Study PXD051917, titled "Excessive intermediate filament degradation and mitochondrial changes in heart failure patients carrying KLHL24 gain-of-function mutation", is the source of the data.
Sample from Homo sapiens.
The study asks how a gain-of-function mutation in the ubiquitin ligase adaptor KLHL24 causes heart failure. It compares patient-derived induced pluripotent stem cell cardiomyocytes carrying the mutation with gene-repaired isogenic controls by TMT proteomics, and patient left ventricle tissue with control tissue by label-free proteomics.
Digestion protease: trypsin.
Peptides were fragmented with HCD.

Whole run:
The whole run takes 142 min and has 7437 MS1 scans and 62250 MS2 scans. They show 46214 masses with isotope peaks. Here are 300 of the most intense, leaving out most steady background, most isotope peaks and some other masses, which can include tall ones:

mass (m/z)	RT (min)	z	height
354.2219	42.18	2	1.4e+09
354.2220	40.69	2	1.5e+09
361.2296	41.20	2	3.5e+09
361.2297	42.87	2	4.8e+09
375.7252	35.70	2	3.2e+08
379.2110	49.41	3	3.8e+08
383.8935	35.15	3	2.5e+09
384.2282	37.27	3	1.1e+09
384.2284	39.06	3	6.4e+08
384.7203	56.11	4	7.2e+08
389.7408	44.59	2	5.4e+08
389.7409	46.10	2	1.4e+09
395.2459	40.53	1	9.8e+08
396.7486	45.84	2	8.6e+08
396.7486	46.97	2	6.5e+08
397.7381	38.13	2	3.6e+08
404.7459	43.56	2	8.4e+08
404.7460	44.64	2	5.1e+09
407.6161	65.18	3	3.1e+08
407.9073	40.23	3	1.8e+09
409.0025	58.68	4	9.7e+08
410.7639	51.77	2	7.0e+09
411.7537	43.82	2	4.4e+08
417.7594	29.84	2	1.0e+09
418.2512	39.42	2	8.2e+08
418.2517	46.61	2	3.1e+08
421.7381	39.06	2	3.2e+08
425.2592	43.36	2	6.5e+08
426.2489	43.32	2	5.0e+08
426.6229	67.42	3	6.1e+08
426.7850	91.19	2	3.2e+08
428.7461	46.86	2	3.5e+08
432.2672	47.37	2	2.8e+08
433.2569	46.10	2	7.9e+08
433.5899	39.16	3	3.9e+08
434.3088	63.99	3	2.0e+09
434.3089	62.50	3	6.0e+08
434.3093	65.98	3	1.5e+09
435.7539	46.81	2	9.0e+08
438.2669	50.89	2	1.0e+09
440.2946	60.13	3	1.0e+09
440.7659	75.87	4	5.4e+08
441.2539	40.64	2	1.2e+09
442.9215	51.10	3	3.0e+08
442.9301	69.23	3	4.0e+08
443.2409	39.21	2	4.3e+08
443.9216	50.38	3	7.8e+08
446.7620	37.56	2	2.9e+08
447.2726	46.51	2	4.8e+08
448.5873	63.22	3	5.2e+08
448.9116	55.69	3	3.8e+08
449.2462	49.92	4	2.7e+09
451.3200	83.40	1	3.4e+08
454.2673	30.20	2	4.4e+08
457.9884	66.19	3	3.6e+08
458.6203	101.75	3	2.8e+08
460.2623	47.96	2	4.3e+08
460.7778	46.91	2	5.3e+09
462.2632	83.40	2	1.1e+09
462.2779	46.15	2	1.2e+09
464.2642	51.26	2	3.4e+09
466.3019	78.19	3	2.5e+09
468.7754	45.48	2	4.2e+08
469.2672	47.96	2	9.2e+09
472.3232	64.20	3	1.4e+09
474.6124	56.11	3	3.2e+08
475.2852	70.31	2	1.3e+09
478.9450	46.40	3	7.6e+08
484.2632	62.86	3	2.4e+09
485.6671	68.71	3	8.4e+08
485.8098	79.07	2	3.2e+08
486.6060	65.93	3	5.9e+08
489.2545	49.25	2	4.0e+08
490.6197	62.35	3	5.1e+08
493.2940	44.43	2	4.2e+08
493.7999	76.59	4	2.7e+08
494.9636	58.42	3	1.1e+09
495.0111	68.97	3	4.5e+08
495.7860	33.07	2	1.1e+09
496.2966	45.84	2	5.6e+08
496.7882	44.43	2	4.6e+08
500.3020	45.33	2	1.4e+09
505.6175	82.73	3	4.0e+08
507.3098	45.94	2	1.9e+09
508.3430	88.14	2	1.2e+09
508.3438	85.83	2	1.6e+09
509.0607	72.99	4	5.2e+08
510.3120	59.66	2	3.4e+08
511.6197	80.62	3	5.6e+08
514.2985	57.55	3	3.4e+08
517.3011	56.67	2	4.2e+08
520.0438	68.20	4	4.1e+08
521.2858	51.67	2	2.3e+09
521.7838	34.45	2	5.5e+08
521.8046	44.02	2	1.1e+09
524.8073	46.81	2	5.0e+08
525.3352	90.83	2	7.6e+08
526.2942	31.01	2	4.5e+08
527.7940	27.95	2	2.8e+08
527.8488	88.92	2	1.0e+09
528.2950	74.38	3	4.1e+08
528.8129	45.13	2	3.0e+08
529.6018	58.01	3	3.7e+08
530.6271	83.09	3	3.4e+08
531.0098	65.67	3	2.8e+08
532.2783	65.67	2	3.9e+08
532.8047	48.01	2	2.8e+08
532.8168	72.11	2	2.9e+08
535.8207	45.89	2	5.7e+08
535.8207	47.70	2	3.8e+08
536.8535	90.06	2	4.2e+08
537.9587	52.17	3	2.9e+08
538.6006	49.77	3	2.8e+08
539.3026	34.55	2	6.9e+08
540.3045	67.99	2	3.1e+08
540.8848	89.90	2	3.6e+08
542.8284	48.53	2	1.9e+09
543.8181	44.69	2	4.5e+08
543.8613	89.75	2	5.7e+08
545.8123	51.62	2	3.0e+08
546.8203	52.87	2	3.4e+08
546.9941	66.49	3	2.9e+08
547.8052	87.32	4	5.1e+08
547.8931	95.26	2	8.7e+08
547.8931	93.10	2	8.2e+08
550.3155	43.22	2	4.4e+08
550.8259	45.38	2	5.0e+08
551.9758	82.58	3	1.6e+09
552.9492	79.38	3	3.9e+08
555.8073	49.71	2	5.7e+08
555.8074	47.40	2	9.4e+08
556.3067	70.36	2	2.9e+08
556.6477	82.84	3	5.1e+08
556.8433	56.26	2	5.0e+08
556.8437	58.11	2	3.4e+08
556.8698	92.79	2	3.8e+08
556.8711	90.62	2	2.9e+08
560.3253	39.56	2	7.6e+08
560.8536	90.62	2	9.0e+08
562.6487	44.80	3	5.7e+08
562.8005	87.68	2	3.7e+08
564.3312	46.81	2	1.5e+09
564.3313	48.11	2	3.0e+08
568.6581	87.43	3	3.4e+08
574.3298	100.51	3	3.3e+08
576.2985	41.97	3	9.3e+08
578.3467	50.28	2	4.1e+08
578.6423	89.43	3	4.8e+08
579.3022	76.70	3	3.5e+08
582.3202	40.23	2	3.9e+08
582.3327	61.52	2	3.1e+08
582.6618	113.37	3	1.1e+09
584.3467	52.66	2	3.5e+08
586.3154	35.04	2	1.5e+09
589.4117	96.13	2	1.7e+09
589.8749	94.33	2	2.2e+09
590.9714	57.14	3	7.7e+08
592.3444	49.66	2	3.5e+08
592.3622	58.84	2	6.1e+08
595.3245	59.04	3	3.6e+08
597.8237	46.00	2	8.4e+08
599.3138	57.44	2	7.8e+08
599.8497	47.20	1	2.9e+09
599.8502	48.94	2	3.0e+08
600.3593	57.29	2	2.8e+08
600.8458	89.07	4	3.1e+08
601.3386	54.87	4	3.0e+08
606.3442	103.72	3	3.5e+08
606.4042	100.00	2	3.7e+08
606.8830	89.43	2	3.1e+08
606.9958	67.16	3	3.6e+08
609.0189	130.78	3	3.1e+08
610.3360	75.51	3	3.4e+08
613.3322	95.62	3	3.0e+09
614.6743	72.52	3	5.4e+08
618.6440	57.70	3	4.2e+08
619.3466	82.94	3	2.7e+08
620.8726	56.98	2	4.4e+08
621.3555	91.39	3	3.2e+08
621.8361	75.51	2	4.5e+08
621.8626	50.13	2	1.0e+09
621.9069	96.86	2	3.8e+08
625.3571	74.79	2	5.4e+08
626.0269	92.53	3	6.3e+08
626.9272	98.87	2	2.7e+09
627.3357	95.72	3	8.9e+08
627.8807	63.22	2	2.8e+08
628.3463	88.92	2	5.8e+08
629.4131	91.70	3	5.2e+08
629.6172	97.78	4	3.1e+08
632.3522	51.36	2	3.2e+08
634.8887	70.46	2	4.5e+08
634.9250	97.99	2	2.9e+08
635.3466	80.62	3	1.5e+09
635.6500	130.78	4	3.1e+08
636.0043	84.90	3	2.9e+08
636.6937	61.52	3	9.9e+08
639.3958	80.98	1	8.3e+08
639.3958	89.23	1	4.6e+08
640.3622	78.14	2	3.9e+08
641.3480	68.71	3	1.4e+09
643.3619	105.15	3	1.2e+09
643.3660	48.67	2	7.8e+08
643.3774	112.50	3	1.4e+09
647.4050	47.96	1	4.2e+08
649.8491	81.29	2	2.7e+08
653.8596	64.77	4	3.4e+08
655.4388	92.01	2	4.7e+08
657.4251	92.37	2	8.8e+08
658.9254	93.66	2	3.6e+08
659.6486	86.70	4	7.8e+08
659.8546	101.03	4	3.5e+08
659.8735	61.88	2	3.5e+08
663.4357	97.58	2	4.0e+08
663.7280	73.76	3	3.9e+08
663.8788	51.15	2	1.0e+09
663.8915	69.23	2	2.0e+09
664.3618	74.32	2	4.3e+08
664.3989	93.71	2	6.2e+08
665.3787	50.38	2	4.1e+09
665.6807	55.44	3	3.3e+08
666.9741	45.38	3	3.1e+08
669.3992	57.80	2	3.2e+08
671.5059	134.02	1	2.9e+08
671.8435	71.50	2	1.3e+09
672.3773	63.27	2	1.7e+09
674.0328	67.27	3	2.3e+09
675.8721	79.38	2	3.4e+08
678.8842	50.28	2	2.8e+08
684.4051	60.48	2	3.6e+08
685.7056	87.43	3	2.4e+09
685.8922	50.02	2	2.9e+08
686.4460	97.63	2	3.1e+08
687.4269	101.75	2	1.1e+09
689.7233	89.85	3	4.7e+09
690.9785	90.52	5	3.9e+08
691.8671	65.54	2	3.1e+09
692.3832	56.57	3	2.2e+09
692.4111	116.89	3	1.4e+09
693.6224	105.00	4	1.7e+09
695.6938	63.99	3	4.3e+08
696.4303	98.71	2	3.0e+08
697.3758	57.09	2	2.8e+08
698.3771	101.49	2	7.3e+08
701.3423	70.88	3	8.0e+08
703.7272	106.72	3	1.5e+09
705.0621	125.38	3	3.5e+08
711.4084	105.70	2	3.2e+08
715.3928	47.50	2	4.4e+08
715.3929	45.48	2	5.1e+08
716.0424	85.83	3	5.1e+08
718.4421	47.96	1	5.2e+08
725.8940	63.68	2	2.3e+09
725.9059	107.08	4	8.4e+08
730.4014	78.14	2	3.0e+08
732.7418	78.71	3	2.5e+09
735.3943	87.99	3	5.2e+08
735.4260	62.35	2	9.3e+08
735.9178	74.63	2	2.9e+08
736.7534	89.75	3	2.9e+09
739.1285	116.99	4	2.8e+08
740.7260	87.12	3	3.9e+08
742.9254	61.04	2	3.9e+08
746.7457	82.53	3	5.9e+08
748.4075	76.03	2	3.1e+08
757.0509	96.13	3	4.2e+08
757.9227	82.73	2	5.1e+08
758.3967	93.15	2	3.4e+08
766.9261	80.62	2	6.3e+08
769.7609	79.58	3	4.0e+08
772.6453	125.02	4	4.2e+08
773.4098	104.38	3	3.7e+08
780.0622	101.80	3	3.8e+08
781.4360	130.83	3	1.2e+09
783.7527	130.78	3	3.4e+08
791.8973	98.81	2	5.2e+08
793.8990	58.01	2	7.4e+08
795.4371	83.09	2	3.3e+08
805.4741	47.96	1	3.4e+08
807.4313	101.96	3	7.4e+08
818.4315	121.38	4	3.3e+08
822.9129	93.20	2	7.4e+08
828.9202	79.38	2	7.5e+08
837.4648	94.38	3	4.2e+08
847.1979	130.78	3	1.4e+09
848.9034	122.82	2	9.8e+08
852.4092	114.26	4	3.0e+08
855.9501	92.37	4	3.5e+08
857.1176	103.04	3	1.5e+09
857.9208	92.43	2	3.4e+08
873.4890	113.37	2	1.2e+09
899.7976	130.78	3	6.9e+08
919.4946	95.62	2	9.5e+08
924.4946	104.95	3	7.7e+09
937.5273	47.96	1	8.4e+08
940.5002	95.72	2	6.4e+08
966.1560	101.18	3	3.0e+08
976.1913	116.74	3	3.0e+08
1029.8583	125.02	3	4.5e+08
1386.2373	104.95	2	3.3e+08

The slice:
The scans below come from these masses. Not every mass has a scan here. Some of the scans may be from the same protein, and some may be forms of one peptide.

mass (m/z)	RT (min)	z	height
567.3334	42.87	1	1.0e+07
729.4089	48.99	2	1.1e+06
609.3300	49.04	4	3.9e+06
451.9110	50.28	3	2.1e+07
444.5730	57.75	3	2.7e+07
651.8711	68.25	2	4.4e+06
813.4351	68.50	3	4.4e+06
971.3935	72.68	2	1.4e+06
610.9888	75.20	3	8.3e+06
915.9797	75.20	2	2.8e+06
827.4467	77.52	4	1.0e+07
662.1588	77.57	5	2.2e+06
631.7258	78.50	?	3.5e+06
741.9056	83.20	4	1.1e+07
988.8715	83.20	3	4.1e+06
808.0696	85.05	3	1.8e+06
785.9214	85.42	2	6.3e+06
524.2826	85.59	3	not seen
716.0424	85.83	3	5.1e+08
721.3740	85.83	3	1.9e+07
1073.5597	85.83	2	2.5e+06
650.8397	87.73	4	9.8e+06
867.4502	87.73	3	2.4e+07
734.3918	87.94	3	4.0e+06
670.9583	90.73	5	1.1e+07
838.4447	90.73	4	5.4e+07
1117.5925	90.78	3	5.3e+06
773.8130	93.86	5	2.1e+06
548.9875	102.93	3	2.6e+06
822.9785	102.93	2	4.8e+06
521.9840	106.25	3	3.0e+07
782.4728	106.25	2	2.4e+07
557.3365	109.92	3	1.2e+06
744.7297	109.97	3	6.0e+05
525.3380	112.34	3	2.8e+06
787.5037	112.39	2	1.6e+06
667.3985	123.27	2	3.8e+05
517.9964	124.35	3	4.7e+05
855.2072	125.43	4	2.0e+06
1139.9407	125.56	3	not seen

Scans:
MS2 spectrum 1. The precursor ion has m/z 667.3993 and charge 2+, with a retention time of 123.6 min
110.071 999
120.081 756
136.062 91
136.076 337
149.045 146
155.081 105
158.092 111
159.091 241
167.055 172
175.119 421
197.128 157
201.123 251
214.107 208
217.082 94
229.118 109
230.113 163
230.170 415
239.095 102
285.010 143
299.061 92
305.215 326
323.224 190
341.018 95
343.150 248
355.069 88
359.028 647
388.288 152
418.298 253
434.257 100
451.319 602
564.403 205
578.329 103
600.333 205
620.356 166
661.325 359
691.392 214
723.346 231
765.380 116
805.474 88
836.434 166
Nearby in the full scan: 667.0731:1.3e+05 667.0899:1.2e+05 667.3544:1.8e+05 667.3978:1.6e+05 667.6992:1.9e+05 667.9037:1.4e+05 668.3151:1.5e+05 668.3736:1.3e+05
Hits: unassigned

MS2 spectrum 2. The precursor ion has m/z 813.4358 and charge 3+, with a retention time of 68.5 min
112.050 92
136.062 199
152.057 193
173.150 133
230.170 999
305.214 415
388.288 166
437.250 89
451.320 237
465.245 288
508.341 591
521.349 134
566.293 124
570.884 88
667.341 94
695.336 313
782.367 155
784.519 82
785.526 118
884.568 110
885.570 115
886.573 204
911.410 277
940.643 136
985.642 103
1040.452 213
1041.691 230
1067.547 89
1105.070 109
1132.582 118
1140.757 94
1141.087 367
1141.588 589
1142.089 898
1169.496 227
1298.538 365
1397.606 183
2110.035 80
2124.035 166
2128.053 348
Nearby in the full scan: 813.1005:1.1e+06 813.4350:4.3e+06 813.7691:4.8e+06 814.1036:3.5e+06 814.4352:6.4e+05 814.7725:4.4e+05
Hits:
1) (+304.21)-C(+57.02)TESEEEEVTK(+304.21)GK(+304.21)	firm, 99%
Source protein: Ubiquitin carboxyl-terminal hydrolase 14 (USP14, P54578)
Fragment assignments: 508.341 y2, 305.214 whole tag, 1298.538 b8, 695.336 b3, 465.245 b1, 911.410 b5, 451.320 y1, 1041.691 y4, 1169.496 b7, 1040.452 b6, 1397.606 b9, 782.367 b4, 940.643 y3, 521.349 y4++, 566.293 b2, 667.341 a3, 1140.757 y5, 437.250 a1, 570.884 y5++

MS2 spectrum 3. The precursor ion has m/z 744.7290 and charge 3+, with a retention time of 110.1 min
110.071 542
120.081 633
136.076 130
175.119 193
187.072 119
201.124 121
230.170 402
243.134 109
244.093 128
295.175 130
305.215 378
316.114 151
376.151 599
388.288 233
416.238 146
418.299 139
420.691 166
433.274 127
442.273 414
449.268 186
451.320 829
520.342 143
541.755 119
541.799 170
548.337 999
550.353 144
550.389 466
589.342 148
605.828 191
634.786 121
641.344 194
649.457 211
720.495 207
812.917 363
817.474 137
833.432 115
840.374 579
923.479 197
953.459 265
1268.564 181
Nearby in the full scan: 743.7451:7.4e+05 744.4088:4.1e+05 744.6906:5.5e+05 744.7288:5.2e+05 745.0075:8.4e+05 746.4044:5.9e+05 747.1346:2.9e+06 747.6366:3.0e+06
Hits:
1) (+304.21)-EM(+15.99)SGDLEEGMLAVVK(+304.21)	firm, 99%
Source protein: Annexin A11 (ANXA11, P50995)
Fragment assignments: 451.320 y1, 840.374 b5, 550.389 y2, 305.215 whole tag, 953.459 b6, 649.457 y3, 720.495 y4, 1268.564 b9, 316.114 internal EEG

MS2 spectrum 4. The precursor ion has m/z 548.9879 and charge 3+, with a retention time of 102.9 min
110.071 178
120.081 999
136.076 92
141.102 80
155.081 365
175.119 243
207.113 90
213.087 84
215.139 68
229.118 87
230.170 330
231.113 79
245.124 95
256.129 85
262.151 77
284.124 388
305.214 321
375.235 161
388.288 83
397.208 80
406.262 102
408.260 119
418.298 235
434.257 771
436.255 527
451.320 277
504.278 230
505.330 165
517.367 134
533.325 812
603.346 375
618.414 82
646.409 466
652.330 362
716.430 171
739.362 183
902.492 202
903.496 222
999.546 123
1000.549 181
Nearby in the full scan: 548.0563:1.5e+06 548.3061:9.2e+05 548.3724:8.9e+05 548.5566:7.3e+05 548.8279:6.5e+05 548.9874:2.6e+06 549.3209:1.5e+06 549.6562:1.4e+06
Hits:
1) (+304.21)-EVLPGEIVEISR	firm, 99%
Source protein: Amidophosphoribosyltransferase (PPAT, Q06203)
Fragment assignments: 533.325 b2, 434.257 b1, 646.409 b3, 284.124 internal PGE, 603.346 y5, 155.081 internal PG, 305.214 whole tag, 175.119 y1, 504.278 y4, 903.496 y8 isotope, 902.492 y8, 716.430 y6, 505.330 a2, 375.235 y3, 999.546 y9, 406.262 a1, 245.124 y2-NH3, 229.118 internal VE, 618.414 a3, 397.208 internal LPGE, 262.151 y2

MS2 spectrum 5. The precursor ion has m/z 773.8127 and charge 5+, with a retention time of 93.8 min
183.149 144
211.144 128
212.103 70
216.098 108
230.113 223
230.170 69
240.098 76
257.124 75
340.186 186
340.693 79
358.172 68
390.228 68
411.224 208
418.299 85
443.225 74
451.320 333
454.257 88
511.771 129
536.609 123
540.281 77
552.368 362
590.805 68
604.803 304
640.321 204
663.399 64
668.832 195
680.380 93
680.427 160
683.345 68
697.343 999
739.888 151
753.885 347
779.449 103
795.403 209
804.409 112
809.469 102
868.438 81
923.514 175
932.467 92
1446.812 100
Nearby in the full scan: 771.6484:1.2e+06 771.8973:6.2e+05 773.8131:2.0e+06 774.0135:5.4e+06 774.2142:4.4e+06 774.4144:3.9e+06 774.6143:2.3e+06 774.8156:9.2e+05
Hits:
1) (+304.21)-HTHVQDGEAGGITQQIGATNVPLEAINEQTK(+304.21)	firm, 99%
Source protein: Eukaryotic translation initiation factor 5B (EIF5B, O60841)
Fragment assignments: 697.343 b11++, 552.368 y2, 753.885 b12++, 451.320 y1, 604.803 b8++, 230.113 internal TQ, 795.403 b13-H2O++, 411.224 internal PLEA, 640.321 b9++, 668.832 b10++, 340.186 internal PLE, 923.514 y5, 680.427 y3, 183.149 internal PL-CO, 511.771 b6++, 211.144 internal PL, 536.609 b13+++, 804.409 b13++, 216.098 internal TN, 779.449 b4, 809.469 y4, 1446.812 y10, 680.380 b3, 932.467 b15++, 454.257 b5++, 868.438 b14++, 340.693 b3++, 540.281 b7++, 257.124 internal QQ, 212.103 internal TQ-H2O, 358.172 internal TQQ, 390.228 b4++, 663.399 y3-NH3

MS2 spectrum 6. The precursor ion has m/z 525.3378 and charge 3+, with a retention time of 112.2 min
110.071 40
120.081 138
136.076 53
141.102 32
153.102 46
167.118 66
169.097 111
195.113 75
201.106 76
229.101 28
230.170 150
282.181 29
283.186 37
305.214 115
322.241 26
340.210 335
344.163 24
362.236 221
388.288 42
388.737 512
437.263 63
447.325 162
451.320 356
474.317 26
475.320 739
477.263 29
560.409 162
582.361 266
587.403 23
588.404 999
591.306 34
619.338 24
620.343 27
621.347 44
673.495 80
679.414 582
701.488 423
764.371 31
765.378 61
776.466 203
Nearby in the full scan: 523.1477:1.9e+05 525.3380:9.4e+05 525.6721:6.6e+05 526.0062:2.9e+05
Hits:
1) (+304.21)-GLLLPPPMK(+304.21)	firm, 99%
Source protein: Eukaryotic translation initiation factor 5B (EIF5B, O60841)
Fragment assignments: 588.404 b3, 475.320 b2, 679.414 y3, 388.737 y4++, 701.488 b4, 451.320 y1, 340.210 y3++, 582.361 y2, 362.236 b1, 776.466 y4, 447.325 a2, 560.409 a3, 305.214 whole tag, 673.495 a4, 201.106 internal PM-CO, 195.113 internal PP, 167.118 internal PP-CO, 437.263 y5++, 229.101 internal PM

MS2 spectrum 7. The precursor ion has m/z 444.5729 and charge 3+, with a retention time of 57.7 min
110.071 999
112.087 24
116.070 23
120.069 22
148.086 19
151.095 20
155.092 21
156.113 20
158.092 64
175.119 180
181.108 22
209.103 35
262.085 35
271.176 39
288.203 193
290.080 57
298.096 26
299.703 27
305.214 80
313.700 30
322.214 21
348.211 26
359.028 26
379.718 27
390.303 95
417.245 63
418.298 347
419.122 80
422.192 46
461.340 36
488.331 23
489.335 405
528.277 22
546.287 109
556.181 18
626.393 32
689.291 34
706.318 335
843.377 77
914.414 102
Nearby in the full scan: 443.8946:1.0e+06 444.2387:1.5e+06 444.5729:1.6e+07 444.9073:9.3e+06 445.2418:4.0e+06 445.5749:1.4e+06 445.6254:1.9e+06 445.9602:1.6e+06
Hits:
1) (+304.21)-LAHC(+57.02)EELR	firm, 99%
Source protein: Eukaryotic translation initiation factor 5B (EIF5B, O60841)
Fragment assignments: 110.071 imm(H), 489.335 b2, 418.298 b1, 706.318 y5, 288.203 y2, 175.119 y1, 546.287 y4, 914.414 y7, 390.303 a1, 305.214 whole tag, 419.122 internal C(+57.02)EE, 843.377 y6, 158.092 y1-NH3, 417.245 y3, 290.080 internal C(+57.02)E, 422.192 y6++, 271.176 y2-NH3, 461.340 a2, 209.103 internal AH, 262.085 internal C(+57.02)E-CO, 689.291 y5-NH3, 626.393 b3, 313.700 b3++, 298.096 internal HC(+57.02), 112.087 imm(R-NH3), 181.108 internal AH-CO, 528.277 y4-H2O, 556.181 internal HC(+57.02)EE

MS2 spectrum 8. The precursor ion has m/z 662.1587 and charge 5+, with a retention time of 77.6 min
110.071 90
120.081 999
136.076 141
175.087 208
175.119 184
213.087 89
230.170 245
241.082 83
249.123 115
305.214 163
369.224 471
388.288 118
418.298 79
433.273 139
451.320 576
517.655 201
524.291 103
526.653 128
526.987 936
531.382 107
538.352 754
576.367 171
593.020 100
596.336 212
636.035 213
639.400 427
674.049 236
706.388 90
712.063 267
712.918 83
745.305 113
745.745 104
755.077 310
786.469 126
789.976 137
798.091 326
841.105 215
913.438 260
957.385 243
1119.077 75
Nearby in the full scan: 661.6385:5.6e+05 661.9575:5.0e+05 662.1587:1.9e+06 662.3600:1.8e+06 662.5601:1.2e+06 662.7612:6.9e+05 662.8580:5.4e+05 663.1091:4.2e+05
Hits:
1) (+304.21)-ADRETVAVK(+304.21)PTENNEEEFTSK(+304.21)	firm, 99%
Source protein: Eukaryotic translation initiation factor 5B (EIF5B, O60841)
Fragment assignments: 120.081 imm(F), 526.987 b9+++, 538.352 y2, 451.320 y1, 639.400 y3, 798.091 b16+++, 755.077 b15+++, 712.063 b14+++, 674.049 b13+++, 841.105 b17+++, 636.035 b12+++, 305.214 whole tag, 789.976 b9++, 786.469 y4, 249.123 internal FT, 524.291 b7++, 593.020 b11+++

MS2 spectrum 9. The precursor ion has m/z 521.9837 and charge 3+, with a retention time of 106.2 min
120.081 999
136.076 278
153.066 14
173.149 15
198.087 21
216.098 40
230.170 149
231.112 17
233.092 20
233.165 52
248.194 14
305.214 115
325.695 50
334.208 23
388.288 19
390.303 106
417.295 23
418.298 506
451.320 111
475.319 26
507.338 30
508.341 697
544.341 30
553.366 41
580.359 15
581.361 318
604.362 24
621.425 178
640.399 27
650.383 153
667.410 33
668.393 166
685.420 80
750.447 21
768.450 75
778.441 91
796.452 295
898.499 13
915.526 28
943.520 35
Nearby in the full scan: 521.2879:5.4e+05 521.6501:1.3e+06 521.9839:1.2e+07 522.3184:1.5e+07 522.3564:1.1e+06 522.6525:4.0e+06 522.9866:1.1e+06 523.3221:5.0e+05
Hits:
1) (+304.21)-LYSQFLGK(+304.21)	firm, 99%
Source protein: Glutathione S-transferase Mu 2 (GSTM2, P28161)
Fragment assignments: 120.081 imm(F), 508.341 y2, 418.298 b1, 581.361 b2, 796.452 b4, 136.076 imm(Y), 621.425 y3, 668.393 b3, 650.383 b3-H2O, 305.214 whole tag, 451.320 y1, 390.303 a1, 778.441 b4-H2O, 553.366 a2, 216.098 internal SQ, 943.520 b5, 915.526 a5, 640.399 a3, 198.087 internal SQ-H2O

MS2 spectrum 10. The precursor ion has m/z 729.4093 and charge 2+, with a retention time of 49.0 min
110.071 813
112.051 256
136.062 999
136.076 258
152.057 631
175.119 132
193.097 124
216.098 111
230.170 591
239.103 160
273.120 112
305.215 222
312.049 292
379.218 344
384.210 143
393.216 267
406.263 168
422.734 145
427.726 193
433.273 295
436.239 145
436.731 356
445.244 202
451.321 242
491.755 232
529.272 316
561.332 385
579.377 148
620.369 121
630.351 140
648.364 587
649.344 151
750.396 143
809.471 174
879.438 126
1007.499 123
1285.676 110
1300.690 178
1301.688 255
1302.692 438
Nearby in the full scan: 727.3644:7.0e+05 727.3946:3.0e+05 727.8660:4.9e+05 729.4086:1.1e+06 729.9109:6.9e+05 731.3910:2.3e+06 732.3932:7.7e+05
Hits:
1) (+304.21)-TNETEQK(+304.21)	good, 90%
Source protein: Coiled-coil domain-containing protein 186 (CCDC186, Q7Z3E2)
Fragment assignments: 451.321 y1, 305.215 whole tag, 809.471 y4, 406.263 b1, 649.344 b3, 579.377 y2, 750.396 b4, 879.438 b5, 1007.499 b6

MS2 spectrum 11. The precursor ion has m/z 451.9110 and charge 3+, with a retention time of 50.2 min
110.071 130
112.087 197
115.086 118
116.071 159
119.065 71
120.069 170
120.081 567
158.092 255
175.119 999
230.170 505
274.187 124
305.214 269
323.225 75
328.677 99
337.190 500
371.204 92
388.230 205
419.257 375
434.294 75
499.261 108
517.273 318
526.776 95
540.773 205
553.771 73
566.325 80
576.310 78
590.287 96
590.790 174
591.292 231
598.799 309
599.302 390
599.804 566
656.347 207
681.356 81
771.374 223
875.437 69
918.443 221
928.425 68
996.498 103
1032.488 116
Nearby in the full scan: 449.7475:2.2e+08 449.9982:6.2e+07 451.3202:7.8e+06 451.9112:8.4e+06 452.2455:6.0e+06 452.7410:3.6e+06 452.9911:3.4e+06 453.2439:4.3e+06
Hits:
1) (+304.21)-NFDRENVR	firm, 99%
Source protein: Eukaryotic translation initiation factor 5B (EIF5B, O60841)
Fragment assignments: 175.119 y1, 120.081 imm(F), 337.190 y5++, 419.257 b1, 517.273 y4, 305.214 whole tag, 158.092 y1-NH3, 771.374 y6-NH3, 918.443 y7-NH3, 656.347 y5-NH3, 388.230 y3, 540.773 b6++, 112.087 imm(R-NH3), 274.187 y2, 499.261 y4-H2O, 328.677 y5-NH3++, 371.204 y3-NH3, 681.356 b3, 566.325 b2

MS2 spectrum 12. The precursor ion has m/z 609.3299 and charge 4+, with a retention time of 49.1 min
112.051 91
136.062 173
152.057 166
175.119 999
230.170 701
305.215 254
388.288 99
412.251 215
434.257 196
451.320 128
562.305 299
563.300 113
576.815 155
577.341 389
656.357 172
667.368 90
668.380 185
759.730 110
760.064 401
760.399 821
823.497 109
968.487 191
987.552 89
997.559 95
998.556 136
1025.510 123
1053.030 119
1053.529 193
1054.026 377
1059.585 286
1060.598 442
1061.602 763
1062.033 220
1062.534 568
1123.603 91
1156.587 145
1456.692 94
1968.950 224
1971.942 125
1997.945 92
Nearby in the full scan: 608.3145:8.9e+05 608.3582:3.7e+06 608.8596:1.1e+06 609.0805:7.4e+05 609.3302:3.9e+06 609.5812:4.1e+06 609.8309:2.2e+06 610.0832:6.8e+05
Hits:
1) (+304.21)-EESK(+304.21)NDNADK(+304.21)TDR	good, 90%
Source protein: Ral GTPase-activating protein subunit alpha-1 (RALGAPA1, Q6GYQ0)
Fragment assignments: 175.119 y1, 562.305 y7++, 305.215 whole tag, 412.251 y4++, 434.257 b1, 656.357 b6++, 563.300 b2, 823.497 y4, 1123.603 y7

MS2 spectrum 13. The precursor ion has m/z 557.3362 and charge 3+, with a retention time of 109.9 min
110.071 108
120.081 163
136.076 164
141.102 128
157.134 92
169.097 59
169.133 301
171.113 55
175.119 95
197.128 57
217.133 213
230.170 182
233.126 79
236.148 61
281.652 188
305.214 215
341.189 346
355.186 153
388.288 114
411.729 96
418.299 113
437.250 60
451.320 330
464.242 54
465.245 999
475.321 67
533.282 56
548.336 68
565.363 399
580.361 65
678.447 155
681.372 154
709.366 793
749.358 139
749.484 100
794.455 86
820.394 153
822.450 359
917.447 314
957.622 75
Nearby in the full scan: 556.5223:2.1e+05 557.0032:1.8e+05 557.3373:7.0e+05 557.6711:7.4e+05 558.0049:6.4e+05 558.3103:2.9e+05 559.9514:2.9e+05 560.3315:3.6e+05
Hits:
1) (+304.21)-C(+57.02)PFIVALNK(+304.21)	firm, 99%
Source protein: Eukaryotic translation initiation factor 5B (EIF5B, O60841)
Fragment assignments: 465.245 b1, 709.366 b3, 565.363 y2, 822.450 b4, 451.320 y1, 305.214 whole tag, 120.081 imm(F), 678.447 y3, 681.372 a3, 749.484 y4, 794.455 a4, 548.336 y2-NH3, 437.250 a1, 171.113 internal VA

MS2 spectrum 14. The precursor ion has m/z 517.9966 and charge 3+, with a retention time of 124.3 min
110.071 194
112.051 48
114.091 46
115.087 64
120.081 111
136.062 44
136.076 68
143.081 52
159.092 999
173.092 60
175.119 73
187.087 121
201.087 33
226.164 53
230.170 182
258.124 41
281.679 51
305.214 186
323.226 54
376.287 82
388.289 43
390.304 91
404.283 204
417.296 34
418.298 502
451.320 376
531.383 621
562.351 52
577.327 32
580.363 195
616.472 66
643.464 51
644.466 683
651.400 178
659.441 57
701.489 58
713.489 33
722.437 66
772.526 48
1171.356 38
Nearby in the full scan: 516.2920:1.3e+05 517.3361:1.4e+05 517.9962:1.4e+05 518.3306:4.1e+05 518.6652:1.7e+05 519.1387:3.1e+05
Hits:
1) (+304.21)-LLLWAAEK(+304.21)	firm, 99%
Source protein: Ankyrin repeat domain-containing protein 49 (ANKRD49, Q8WVL7)
Fragment assignments: 159.092 imm(W), 644.466 b3, 531.383 b2, 418.298 b1, 451.320 y1, 580.363 y2, 305.214 whole tag, 651.400 y3, 390.304 a1, 616.472 a3, 722.437 y4, 115.087 internal AA-CO, 173.092 internal AE-CO, 226.164 y1++, 562.351 y2-H2O, 143.081 internal AA, 281.679 y2-H2O++, 258.124 internal WA, 201.087 internal AE

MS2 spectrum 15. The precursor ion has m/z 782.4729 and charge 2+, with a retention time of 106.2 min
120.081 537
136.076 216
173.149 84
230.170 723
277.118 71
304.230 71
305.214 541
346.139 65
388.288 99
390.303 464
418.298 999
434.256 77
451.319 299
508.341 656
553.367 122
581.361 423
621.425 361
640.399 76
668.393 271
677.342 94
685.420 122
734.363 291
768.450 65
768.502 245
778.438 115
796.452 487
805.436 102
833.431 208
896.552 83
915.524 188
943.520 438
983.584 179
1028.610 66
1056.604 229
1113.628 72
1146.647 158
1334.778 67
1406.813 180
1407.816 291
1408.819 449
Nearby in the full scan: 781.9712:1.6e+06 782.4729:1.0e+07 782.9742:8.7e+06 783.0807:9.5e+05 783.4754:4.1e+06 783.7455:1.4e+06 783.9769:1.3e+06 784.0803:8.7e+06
The same neutral mass as scan 9, at another charge and at about the same time. The peaks in common include scan 9's b1, b2, b3, b4, b5, y1, y2 and y3.
Hits:
1) (+304.21)-LYSQFLGK(+304.21)	firm, 99%
Source protein: Glutathione S-transferase Mu 2 (GSTM2, P28161)
Fragment assignments: 418.298 b1, 508.341 y2, 305.214 whole tag, 120.081 imm(F), 796.452 b4, 390.303 a1, 943.520 b5, 581.361 b2, 621.425 y3, 451.319 y1, 668.393 b3, 1056.604 b6, 136.076 imm(Y), 915.524 a5, 983.584 y6, 1146.647 y7, 553.367 a2, 778.438 b4-H2O, 896.552 y5, 640.399 a3, 1113.628 b7, 1028.610 a6

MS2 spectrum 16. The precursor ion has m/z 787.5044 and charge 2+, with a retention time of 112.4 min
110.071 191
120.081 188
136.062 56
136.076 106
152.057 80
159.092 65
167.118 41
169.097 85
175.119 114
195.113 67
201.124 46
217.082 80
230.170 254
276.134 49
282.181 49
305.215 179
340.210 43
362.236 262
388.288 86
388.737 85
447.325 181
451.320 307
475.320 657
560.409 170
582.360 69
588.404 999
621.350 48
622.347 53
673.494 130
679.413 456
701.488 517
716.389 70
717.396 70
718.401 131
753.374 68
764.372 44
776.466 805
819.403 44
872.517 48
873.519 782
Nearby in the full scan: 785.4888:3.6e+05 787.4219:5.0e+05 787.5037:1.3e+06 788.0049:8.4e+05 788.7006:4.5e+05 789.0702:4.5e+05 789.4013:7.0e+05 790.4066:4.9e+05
The same neutral mass as scan 6, at another charge and at about the same time. Shared peaks include that scan's b2, b3, b4, y1, y2, y3, y4 and y4++.
Hits:
1) (+304.21)-GLLLPPPMK(+304.21)	firm, 99%
Source protein: Eukaryotic translation initiation factor 5B (EIF5B, O60841)
Fragment assignments: 588.404 b3, 776.466 y4, 873.519 y5, 475.320 b2, 701.488 b4, 679.413 y3, 451.320 y1, 362.236 b1, 447.325 a2, 305.215 whole tag, 560.409 a3, 673.494 a4, 388.737 y4++, 582.360 y2, 195.113 internal PP, 167.118 internal PP-CO

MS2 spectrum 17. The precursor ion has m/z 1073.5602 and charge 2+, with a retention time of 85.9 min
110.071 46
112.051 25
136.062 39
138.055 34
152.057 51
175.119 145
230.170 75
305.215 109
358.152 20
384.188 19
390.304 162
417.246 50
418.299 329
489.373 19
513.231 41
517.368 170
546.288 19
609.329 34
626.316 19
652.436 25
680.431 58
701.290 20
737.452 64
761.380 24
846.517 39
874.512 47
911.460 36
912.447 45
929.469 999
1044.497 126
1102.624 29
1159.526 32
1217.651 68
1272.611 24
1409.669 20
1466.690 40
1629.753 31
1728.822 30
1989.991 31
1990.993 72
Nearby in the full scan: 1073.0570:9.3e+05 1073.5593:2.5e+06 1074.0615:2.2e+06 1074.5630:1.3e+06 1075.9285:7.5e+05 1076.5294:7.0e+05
Hits:
1) (+304.21)-IVYGHLDDPASQEIER	firm, 99%
Source protein: Aconitate hydratase, mitochondrial (ACO2, Q99798)
Fragment assignments: 929.469 y8, 418.299 b1, 517.368 b2, 390.304 a1, 175.119 y1, 1044.497 y9, 305.215 whole tag, 1217.651 b8, 737.452 b4, 680.431 b3, 417.246 y3, 874.512 b5, 110.071 imm(H), 912.447 y8-NH3, 513.231 internal PASQE, 1466.690 y13, 846.517 a5, 911.460 y8-H2O, 609.329 b8++, 1159.526 y10, 1629.753 y14, 1728.822 y15, 1102.624 b7, 652.436 a3, 1272.611 y11, 761.380 y6, 1409.669 y12, 358.152 internal YGH, 489.373 a2, 384.188 internal PASQ, 626.316 internal PASQEI, 546.288 y4

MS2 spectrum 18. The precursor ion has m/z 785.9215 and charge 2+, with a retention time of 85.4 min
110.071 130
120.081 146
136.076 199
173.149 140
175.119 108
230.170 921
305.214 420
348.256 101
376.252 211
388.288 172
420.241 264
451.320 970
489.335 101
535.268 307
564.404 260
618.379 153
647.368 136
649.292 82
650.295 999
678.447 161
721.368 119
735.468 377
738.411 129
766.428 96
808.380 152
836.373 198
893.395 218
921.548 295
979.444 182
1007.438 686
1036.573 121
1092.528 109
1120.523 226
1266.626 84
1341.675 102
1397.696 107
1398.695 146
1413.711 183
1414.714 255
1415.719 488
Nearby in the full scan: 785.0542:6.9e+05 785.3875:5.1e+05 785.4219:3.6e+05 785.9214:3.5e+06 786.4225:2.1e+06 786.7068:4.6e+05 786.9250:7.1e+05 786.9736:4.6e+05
Hits:
1) (+304.21)-DDDWGNIK(+304.21)	firm, 99%
Source protein: Ubiquitin carboxyl-terminal hydrolase 14 (USP14, P54578)
Fragment assignments: 650.295 b3, 451.320 y1, 1007.438 b6, 305.214 whole tag, 735.468 y4, 535.268 b2, 921.548 y5, 420.241 b1, 564.404 y2, 1120.523 b7, 893.395 b5, 836.373 b4, 979.444 a6, 678.447 y3, 808.380 a4, 1036.573 y6, 1092.528 a7

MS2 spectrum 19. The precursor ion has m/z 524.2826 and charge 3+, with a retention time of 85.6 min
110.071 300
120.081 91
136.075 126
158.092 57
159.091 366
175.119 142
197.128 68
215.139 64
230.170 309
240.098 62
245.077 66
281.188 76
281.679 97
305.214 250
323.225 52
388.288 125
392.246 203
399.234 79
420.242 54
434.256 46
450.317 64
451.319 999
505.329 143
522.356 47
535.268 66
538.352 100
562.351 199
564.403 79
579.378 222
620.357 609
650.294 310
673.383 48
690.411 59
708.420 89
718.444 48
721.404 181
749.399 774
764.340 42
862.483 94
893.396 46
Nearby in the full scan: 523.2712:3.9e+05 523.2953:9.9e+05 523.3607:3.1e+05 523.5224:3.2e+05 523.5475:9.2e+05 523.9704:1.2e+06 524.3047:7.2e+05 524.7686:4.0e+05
Same neutral mass as scan 18, in a different charge state and at about the same time. The peaks in common include scan 18's b1, b2, b3, b5, y1 and y2.
Hits:
1) (+304.21)-DDDWGNIK(+304.21)	firm, 99%
Source protein: Ubiquitin carboxyl-terminal hydrolase 14 (USP14, P54578)
Fragment assignments: 451.319 y1, 159.091 imm(W), 650.294 b3, 305.214 whole tag, 392.246 a1, 564.403 y2, 535.268 b2, 420.242 b1, 718.444 y4-NH3, 893.396 b5

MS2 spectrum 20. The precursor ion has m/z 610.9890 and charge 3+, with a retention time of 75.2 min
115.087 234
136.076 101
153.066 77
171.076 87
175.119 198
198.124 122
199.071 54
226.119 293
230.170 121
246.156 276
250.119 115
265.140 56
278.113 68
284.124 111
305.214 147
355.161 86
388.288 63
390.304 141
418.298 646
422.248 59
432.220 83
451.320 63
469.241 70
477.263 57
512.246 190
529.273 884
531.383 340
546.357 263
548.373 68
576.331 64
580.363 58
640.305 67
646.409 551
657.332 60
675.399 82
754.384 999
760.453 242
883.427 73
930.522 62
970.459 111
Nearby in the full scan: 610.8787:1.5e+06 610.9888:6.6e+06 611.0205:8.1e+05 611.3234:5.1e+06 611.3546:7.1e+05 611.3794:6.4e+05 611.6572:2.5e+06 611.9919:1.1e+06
Hits:
1) (+304.21)-ILDNTSEPQPGEAR	firm, 99%
Source protein: Carnitine O-palmitoyltransferase 1, liver isoform (CPT1A, P50416)
Fragment assignments: 754.384 y7, 529.273 y5, 418.298 b1, 646.409 b3, 531.383 b2, 226.119 internal PQ, 246.156 y2, 760.453 b4, 175.119 y1, 512.246 y5-NH3, 305.214 whole tag, 390.304 a1, 198.124 internal PQ-CO, 970.459 y9, 284.124 internal PGE, 355.161 internal EPQ, 432.220 y4, 883.427 y8, 640.305 y6-NH3, 930.522 b6-H2O, 657.332 y6, 265.140 y5++

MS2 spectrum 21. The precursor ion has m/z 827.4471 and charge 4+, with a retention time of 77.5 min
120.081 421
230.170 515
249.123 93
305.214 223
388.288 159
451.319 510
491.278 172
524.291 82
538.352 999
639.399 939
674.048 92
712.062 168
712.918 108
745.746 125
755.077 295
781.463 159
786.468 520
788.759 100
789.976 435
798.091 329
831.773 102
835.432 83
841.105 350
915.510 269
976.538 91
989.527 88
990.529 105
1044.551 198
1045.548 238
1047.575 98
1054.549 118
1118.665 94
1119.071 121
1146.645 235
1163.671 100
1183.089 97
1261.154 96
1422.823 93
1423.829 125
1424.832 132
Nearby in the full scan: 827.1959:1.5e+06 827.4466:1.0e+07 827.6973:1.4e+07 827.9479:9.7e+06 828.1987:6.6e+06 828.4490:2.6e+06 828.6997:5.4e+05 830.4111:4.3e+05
Same neutral mass as scan 8, in a different charge state and at about the same time. Recurring here: that scan's b14+++, b15+++, b16+++, b17+++, y1, y2, y3 and y4.
Hits:
1) (+304.21)-ADRETVAVK(+304.21)PTENNEEEFTSK(+304.21)	firm, 99%
Source protein: Eukaryotic translation initiation factor 5B (EIF5B, O60841)
Fragment assignments: 538.352 y2, 639.399 y3, 786.468 y4, 451.319 y1, 789.976 b9++, 120.081 imm(F), 841.105 b17+++, 798.091 b16+++, 755.077 b15+++, 915.510 y5, 1045.548 y6 isotope, 1146.645 b8, 305.214 whole tag, 1044.551 y6, 491.278 b2, 712.062 b14+++, 781.463 b9-NH3++, 1047.575 b7, 1261.154 b17++, 249.123 internal FT, 674.048 b13+++, 976.538 b6, 524.291 b7++

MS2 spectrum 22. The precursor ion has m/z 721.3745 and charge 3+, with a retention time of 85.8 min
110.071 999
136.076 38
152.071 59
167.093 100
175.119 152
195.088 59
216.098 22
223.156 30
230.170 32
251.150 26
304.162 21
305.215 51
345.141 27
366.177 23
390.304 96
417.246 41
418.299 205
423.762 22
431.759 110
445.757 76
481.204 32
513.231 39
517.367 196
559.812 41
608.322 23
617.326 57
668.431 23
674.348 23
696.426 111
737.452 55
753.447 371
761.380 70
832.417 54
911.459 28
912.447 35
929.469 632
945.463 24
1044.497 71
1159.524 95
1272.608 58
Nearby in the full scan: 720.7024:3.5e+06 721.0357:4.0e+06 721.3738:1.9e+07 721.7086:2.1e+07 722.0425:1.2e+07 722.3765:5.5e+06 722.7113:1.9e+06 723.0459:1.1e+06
Hits:
1) (+304.21)-IVYGH(+15.99)LDDPASQEIER	tentative, 40%
2) other	tentative, 60%
Source protein: Aconitate hydratase, mitochondrial (ACO2, Q99798), if the peptide is right
Fragment assignments: 110.071 imm(H), 929.469 y8, 418.299 b1, 517.367 b2, 175.119 y1, 390.304 a1, 1159.524 y10, 445.757 b5++, 1044.497 y9, 761.380 y6, 1272.608 y11, 617.326 b8++, 737.452 b4, 832.417 y7, 305.215 whole tag, 417.246 y3, 559.812 b7++, 513.231 internal PASQE, 136.076 imm(Y), 912.447 y8-NH3, 911.459 y8-H2O, 345.141 internal SQE, 674.348 y5, 608.322 b8-H2O++, 216.098 internal SQ, 304.162 y2

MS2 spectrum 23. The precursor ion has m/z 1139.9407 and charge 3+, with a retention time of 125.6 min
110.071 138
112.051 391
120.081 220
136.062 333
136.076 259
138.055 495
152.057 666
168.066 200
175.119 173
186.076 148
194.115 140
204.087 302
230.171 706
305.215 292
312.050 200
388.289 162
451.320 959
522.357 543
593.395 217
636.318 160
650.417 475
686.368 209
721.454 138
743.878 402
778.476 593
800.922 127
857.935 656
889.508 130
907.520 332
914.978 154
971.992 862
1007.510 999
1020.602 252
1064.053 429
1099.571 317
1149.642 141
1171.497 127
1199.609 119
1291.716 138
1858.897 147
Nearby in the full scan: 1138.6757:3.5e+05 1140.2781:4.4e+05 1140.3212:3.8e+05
Hits:
1) (+304.21)-SEDSTK(+304.21)DDIDLDALAAEIEGAGAAK(+304.21)	firm, 99%
Source protein: Eukaryotic translation initiation factor 5B (EIF5B, O60841)
Fragment assignments: 1007.510 b13++, 451.320 y1, 971.992 b12++, 857.935 b10++, 778.476 y6, 522.357 y2, 650.417 y4, 1064.053 b14++, 743.878 b8++, 907.520 y7, 1099.571 b15++, 305.215 whole tag, 1020.602 y8, 593.395 y3, 686.368 b7++, 636.318 b3, 1149.642 y9, 1291.716 y11, 721.454 y5, 889.508 y7-H2O, 1199.609 b17++

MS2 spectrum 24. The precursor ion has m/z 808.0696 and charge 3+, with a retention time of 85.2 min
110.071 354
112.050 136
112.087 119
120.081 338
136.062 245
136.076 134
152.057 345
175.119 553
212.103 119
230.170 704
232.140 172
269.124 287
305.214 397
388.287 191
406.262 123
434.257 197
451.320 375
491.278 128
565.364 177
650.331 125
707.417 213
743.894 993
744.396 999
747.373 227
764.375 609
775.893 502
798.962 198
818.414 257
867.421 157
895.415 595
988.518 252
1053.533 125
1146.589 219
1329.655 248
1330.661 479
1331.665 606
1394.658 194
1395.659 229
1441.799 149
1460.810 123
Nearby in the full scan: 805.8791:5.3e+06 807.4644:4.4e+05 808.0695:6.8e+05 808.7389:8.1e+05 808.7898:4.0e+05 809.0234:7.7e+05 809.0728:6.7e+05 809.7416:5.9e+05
Hits:
1) (+304.21)-SEENMPGGGLSAGLASANSNVR	good, 90%
Source protein: Ral GTPase-activating protein subunit alpha-1 (RALGAPA1, Q6GYQ0)
Fragment assignments: 764.375 b4, 895.415 b5, 175.119 y1, 305.214 whole tag, 269.124 internal PGGG, 818.414 y8, 988.518 y10, 747.373 y7, 1146.589 y12, 867.421 a5, 650.331 b3, 212.103 internal PGG, 112.087 imm(R-NH3)

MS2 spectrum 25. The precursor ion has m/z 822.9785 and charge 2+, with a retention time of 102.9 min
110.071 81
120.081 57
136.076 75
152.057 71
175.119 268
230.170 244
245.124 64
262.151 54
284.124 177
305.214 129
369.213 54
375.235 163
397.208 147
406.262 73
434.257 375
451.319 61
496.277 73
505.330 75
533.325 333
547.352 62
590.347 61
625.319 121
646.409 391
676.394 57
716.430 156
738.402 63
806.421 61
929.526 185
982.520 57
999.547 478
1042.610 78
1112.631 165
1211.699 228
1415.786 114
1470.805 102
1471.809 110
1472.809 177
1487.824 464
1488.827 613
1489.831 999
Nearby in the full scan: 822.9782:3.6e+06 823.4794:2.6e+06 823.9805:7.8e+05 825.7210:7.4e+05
Same neutral mass as scan 4, in a different charge state and at about the same time. The peaks in common include that scan's b1, b2, b3, y1, y2, y3, y6 and y9.
Hits:
1) (+304.21)-EVLPGEIVEISR	firm, 99%
Source protein: Amidophosphoribosyltransferase (PPAT, Q06203)
Fragment assignments: 999.547 y9, 646.409 b3, 434.257 b1, 533.325 b2, 175.119 y1, 1211.699 y11, 929.526 b6, 284.124 internal PGE, 1112.631 y10, 375.235 y3, 716.430 y6, 397.208 internal LPGE, 305.214 whole tag, 625.319 internal PGEIVE, 1042.610 b7, 505.330 a2, 496.277 internal PGEIV, 406.262 a1, 245.124 y2-NH3, 982.520 y9-NH3, 262.151 y2

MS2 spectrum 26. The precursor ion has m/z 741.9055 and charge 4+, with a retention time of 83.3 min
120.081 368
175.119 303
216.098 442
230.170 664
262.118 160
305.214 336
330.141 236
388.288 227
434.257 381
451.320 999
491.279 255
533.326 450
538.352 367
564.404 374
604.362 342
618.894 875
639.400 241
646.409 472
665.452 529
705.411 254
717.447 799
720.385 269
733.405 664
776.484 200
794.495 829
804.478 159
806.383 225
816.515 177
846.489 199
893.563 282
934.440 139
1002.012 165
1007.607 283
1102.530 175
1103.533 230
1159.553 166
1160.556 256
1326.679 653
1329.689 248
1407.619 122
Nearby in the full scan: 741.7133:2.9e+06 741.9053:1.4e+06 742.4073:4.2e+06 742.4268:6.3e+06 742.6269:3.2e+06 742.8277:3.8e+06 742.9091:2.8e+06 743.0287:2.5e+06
Compared with scan 8, the neutral mass is about 342.16 Da lighter. Shared peaks include that scan's y1, y2 and y3. Shifted by that mass, divided by the ion's charge: scan 8's b9++ to 618.894 (b6++ here).
Hits:
1) (+304.21)-ETVAVK(+304.21)PTENNEEEFTSK(+304.21)	good, 90%
Source protein: Eukaryotic translation initiation factor 5B (EIF5B, O60841)
Fragment assignments: 451.320 y1, 618.894 b6++, 434.257 b1, 120.081 imm(F), 538.352 y2, 305.214 whole tag, 705.411 b4, 639.400 y3, 776.484 a5, 804.478 b5

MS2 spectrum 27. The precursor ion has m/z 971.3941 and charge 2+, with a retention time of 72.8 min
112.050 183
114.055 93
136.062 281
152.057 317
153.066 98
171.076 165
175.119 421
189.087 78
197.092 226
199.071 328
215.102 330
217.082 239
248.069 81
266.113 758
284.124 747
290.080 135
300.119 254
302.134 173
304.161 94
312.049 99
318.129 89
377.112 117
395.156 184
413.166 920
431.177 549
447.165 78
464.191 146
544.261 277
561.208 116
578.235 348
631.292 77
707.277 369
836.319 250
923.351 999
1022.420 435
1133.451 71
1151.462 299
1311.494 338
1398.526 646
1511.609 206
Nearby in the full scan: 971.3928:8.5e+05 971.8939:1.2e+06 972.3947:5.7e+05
Hits:
1) (+42.01)-ATSELSC(+57.02)EVSEENC(+57.02)ER	firm, 99%
Source protein: Telethonin (TCAP, O15273)
Fragment assignments: 923.351 y7, 413.166 b4-H2O, 284.124 b3-H2O, 1398.526 y11, 431.177 b4, 1022.420 y8, 175.119 y1, 707.277 y5, 578.235 y4, 1311.494 y10, 215.102 b2, 199.071 internal SE-H2O, 1151.462 y9, 544.261 b5, 300.119 internal TSE-H2O, 836.319 y6, 217.082 internal SE, 197.092 b2-H2O, 1511.609 y12, 302.134 b3, 171.076 internal TS-H2O, 464.191 y3, 290.080 internal C(+57.02)E, 377.112 internal SC(+57.02)E, 561.208 y4-NH3, 304.161 y2, 114.055 b1, 318.129 internal TSE, 248.069 internal SC(+57.02), 189.087 internal TS, 447.165 y3-NH3, 631.292 b6, 1133.451 y9-H2O

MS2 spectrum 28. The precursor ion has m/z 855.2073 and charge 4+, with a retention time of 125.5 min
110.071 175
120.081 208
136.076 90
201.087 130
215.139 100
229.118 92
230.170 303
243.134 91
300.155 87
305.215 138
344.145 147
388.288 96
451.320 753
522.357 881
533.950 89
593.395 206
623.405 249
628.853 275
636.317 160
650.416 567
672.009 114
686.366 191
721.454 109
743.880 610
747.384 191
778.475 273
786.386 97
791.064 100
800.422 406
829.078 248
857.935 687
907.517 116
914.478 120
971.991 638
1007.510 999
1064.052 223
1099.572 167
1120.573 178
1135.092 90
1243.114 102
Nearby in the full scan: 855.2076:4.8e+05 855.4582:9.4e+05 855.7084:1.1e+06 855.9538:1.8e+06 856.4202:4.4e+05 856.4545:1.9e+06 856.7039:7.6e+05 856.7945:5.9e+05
The same neutral mass as scan 23, at another charge and at about the same time. Shared peaks include that scan's b15++, y1, y2, y3, y4, y5, y6 and y7.
Hits:
1) (+304.21)-SEDSTK(+304.21)DDIDLDALAAEIEGAGAAK(+304.21)	firm, 99%
Source protein: Eukaryotic translation initiation factor 5B (EIF5B, O60841)
Fragment assignments: 1007.510 b13++, 522.357 y2, 451.320 y1, 857.935 b10++, 971.991 b12++, 743.880 b8++, 650.416 y4, 800.422 b9++, 628.853 b6++, 778.475 y6, 1064.052 b14++, 593.395 y3, 686.366 b7++, 1099.572 b15++, 636.317 b3, 344.145 internal DDI, 305.215 whole tag, 201.087 internal AE, 914.478 b11++, 907.517 y7, 721.454 y5, 215.139 internal EI-CO, 229.118 internal DI, 243.134 internal EI, 1135.092 b16++, 300.155 internal LDA

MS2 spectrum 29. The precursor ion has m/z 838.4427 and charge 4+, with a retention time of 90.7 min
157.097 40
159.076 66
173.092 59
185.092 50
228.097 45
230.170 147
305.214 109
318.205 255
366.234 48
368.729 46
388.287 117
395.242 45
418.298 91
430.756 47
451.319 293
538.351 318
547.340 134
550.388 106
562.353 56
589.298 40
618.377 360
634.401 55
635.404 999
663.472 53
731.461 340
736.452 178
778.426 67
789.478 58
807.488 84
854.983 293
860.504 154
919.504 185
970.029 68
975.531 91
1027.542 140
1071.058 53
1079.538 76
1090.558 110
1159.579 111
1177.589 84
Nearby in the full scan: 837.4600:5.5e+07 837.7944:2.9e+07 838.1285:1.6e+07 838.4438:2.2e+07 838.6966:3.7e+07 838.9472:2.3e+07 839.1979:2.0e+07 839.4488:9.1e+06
Hits:
1) (+304.21)-LEAIEDDSVK(+304.21)ETDSSSASAATPSK(+304.21)	firm, 99%
Source protein: Ubiquitin carboxyl-terminal hydrolase 14 (USP14, P54578)
Fragment assignments: 635.404 y3, 618.377 b3, 731.461 b4, 538.351 y2, 854.983 b10++, 451.319 y1, 318.205 y3++, 919.504 b11++, 736.452 y4, 860.504 b5, 1027.542 b13++, 547.340 b2, 1159.579 b8-H2O, 1090.558 b7, 305.214 whole tag, 975.531 b6, 418.298 b1, 807.488 y5, 1177.589 b8, 970.029 b12++, 778.426 internal K(+304.21)ETD, 159.076 internal SA, 173.092 internal AT, 789.478 y5-H2O, 562.353 internal K(+304.21)E, 1071.058 b14++, 185.092 internal PS, 368.729 y4++, 395.242 y5-H2O++, 157.097 internal PS-CO

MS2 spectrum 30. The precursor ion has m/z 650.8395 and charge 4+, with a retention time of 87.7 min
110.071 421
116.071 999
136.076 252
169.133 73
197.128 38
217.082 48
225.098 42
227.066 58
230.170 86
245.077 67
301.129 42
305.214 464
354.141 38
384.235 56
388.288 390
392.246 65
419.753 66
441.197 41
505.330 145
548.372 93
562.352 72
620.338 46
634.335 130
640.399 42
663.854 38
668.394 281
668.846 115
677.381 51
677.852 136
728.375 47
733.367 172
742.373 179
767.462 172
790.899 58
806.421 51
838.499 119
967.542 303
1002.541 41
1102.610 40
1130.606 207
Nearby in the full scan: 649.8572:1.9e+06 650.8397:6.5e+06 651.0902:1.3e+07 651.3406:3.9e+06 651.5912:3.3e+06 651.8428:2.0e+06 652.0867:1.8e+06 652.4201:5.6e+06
Hits:
1) (+304.21)-SLYVAEYHSEPVEDEK(+304.21)P	firm, 99%
Source protein: Probable ATP-dependent RNA helicase DDX6 (DDX6, P26196)
Fragment assignments: 116.071 y1, 305.214 whole tag, 110.071 imm(H), 967.542 b6, 668.394 b3, 136.076 imm(Y), 1130.606 b7, 742.373 b10++, 733.367 b10-H2O++, 767.462 b4, 505.330 b2, 677.852 b9++, 634.335 b8++, 838.499 b5, 668.846 b9-H2O++, 548.372 y2, 169.133 internal PV-CO, 562.352 internal EK(+304.21), 245.077 internal ED, 392.246 b1, 227.066 internal ED-H2O, 790.899 b11++, 677.381 internal DEK(+304.21), 806.421 internal EDEK(+304.21), 217.082 internal SE, 640.399 a3, 225.098 internal HS, 301.129 internal YH, 441.197 internal PVED, 1002.541 y6-H2O, 1102.610 a7, 197.128 internal PV, 354.141 internal HSE

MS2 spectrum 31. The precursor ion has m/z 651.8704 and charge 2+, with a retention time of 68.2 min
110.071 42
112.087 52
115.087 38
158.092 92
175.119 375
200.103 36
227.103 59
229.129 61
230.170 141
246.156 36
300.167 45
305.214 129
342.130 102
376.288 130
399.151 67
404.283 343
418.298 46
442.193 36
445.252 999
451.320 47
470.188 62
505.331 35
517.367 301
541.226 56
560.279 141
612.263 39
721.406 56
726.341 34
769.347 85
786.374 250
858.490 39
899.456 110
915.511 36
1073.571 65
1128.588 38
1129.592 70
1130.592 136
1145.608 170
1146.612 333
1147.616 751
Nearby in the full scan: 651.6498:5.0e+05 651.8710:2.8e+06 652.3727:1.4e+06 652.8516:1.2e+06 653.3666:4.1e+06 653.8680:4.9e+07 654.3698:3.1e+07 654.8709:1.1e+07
Hits:
1) (+304.21)-VIPEDGAAAR	firm, 99%
Source protein: 2-oxoglutarate dehydrogenase-like, mitochondrial (OGDHL, Q9ULD0)
Fragment assignments: 445.252 y5, 175.119 y1, 404.283 b1, 517.367 b2, 786.374 y8, 560.279 y6, 376.288 a1, 305.214 whole tag, 899.456 y9, 342.130 internal PED, 158.092 y1-NH3, 769.347 y8-NH3, 399.151 internal PEDG, 470.188 internal PEDGA, 229.129 y2-NH3, 227.103 internal PE, 541.226 internal PEDGAA, 112.087 imm(R-NH3), 300.167 y3-NH3, 858.490 b5, 200.103 internal GAA, 915.511 b6, 246.156 y2

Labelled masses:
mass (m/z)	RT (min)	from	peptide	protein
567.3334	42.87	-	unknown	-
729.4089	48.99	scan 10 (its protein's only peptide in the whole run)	(+304.21)-TNETEQK(+304.21)	CCDC186 (rests on one peptide)
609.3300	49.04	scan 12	(+304.21)-EESK(+304.21)NDNADK(+304.21)TDR	RALGAPA1
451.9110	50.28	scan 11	(+304.21)-NFDRENVR	EIF5B
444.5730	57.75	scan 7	(+304.21)-LAHC(+57.02)EELR	EIF5B
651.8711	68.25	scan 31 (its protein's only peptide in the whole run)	(+304.21)-VIPEDGAAAR	OGDHL (rests on one peptide)
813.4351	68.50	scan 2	(+304.21)-C(+57.02)TESEEEEVTK(+304.21)GK(+304.21)	USP14
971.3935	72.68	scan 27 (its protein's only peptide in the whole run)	(+42.01)-ATSELSC(+57.02)EVSEENC(+57.02)ER	TCAP (rests on one peptide)
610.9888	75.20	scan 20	(+304.21)-ILDNTSEPQPGEAR	CPT1A
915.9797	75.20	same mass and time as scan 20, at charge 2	(+304.21)-ILDNTSEPQPGEAR	CPT1A
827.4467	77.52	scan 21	(+304.21)-ADRETVAVK(+304.21)PTENNEEEFTSK(+304.21)	EIF5B
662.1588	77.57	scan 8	(+304.21)-ADRETVAVK(+304.21)PTENNEEEFTSK(+304.21)	EIF5B
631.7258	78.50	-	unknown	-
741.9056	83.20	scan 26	(+304.21)-ETVAVK(+304.21)PTENNEEEFTSK(+304.21)	EIF5B
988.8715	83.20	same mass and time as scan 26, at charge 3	(+304.21)-ETVAVK(+304.21)PTENNEEEFTSK(+304.21)	EIF5B
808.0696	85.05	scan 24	(+304.21)-SEENMPGGGLSAGLASANSNVR	RALGAPA1
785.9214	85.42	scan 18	(+304.21)-DDDWGNIK(+304.21)	USP14
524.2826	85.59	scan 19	(+304.21)-DDDWGNIK(+304.21)	USP14
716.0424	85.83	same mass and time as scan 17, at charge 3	(+304.21)-IVYGHLDDPASQEIER	ACO2
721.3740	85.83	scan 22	(+304.21)-IVYGH(+15.99)LDDPASQEIER (only a guess)	ACO2, if the peptide is right
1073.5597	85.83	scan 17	(+304.21)-IVYGHLDDPASQEIER	ACO2
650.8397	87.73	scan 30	(+304.21)-SLYVAEYHSEPVEDEK(+304.21)P	DDX6
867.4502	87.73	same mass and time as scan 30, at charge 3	(+304.21)-SLYVAEYHSEPVEDEK(+304.21)P	DDX6
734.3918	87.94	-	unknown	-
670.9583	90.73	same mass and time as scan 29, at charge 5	(+304.21)-LEAIEDDSVK(+304.21)ETDSSSASAATPSK(+304.21)	USP14
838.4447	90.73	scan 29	(+304.21)-LEAIEDDSVK(+304.21)ETDSSSASAATPSK(+304.21)	USP14
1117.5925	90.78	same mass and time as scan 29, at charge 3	(+304.21)-LEAIEDDSVK(+304.21)ETDSSSASAATPSK(+304.21)	USP14
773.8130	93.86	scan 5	(+304.21)-HTHVQDGEAGGITQQIGATNVPLEAINEQTK(+304.21)	EIF5B
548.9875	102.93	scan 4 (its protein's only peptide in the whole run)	(+304.21)-EVLPGEIVEISR	PPAT (rests on one peptide)
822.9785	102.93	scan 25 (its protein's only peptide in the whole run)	(+304.21)-EVLPGEIVEISR	PPAT (rests on one peptide)
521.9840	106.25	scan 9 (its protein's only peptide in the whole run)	(+304.21)-LYSQFLGK(+304.21)	GSTM2 (rests on one peptide)
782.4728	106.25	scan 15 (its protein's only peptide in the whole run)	(+304.21)-LYSQFLGK(+304.21)	GSTM2 (rests on one peptide)
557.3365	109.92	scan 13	(+304.21)-C(+57.02)PFIVALNK(+304.21)	EIF5B
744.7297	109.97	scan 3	(+304.21)-EM(+15.99)SGDLEEGMLAVVK(+304.21)	ANXA11
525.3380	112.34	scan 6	(+304.21)-GLLLPPPMK(+304.21)	EIF5B
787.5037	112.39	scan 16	(+304.21)-GLLLPPPMK(+304.21)	EIF5B
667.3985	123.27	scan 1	unknown	-
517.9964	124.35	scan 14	(+304.21)-LLLWAAEK(+304.21)	ANKRD49
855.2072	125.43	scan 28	(+304.21)-SEDSTK(+304.21)DDIDLDALAAEIEGAGAAK(+304.21)	EIF5B
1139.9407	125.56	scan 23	(+304.21)-SEDSTK(+304.21)DDIDLDALAAEIEGAGAAK(+304.21)	EIF5B

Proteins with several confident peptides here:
- Scans 2, 18, 19 and 29: 3 peptides of Ubiquitin carboxyl-terminal hydrolase 14 (USP14, P54578). These scans cover residues 55-62, 215-238 and 257-269 of its 494 residues.
- Scans 5, 6, 7, 8, 11, 13, 16, 21, 23, 26 and 28: 8 peptides of Eukaryotic translation initiation factor 5B (EIF5B, O60841). These scans cover residues 9-33, 74-94, 653-683, 687-694, 749-757, 850-857 and 903-911 of its 1220 residues.
- Scans 12 and 24: 2 peptides of Ral GTPase-activating protein subunit alpha-1 (RALGAPA1, Q6GYQ0). These scans cover residues 347-359 and 1575-1596 of its 2036 residues.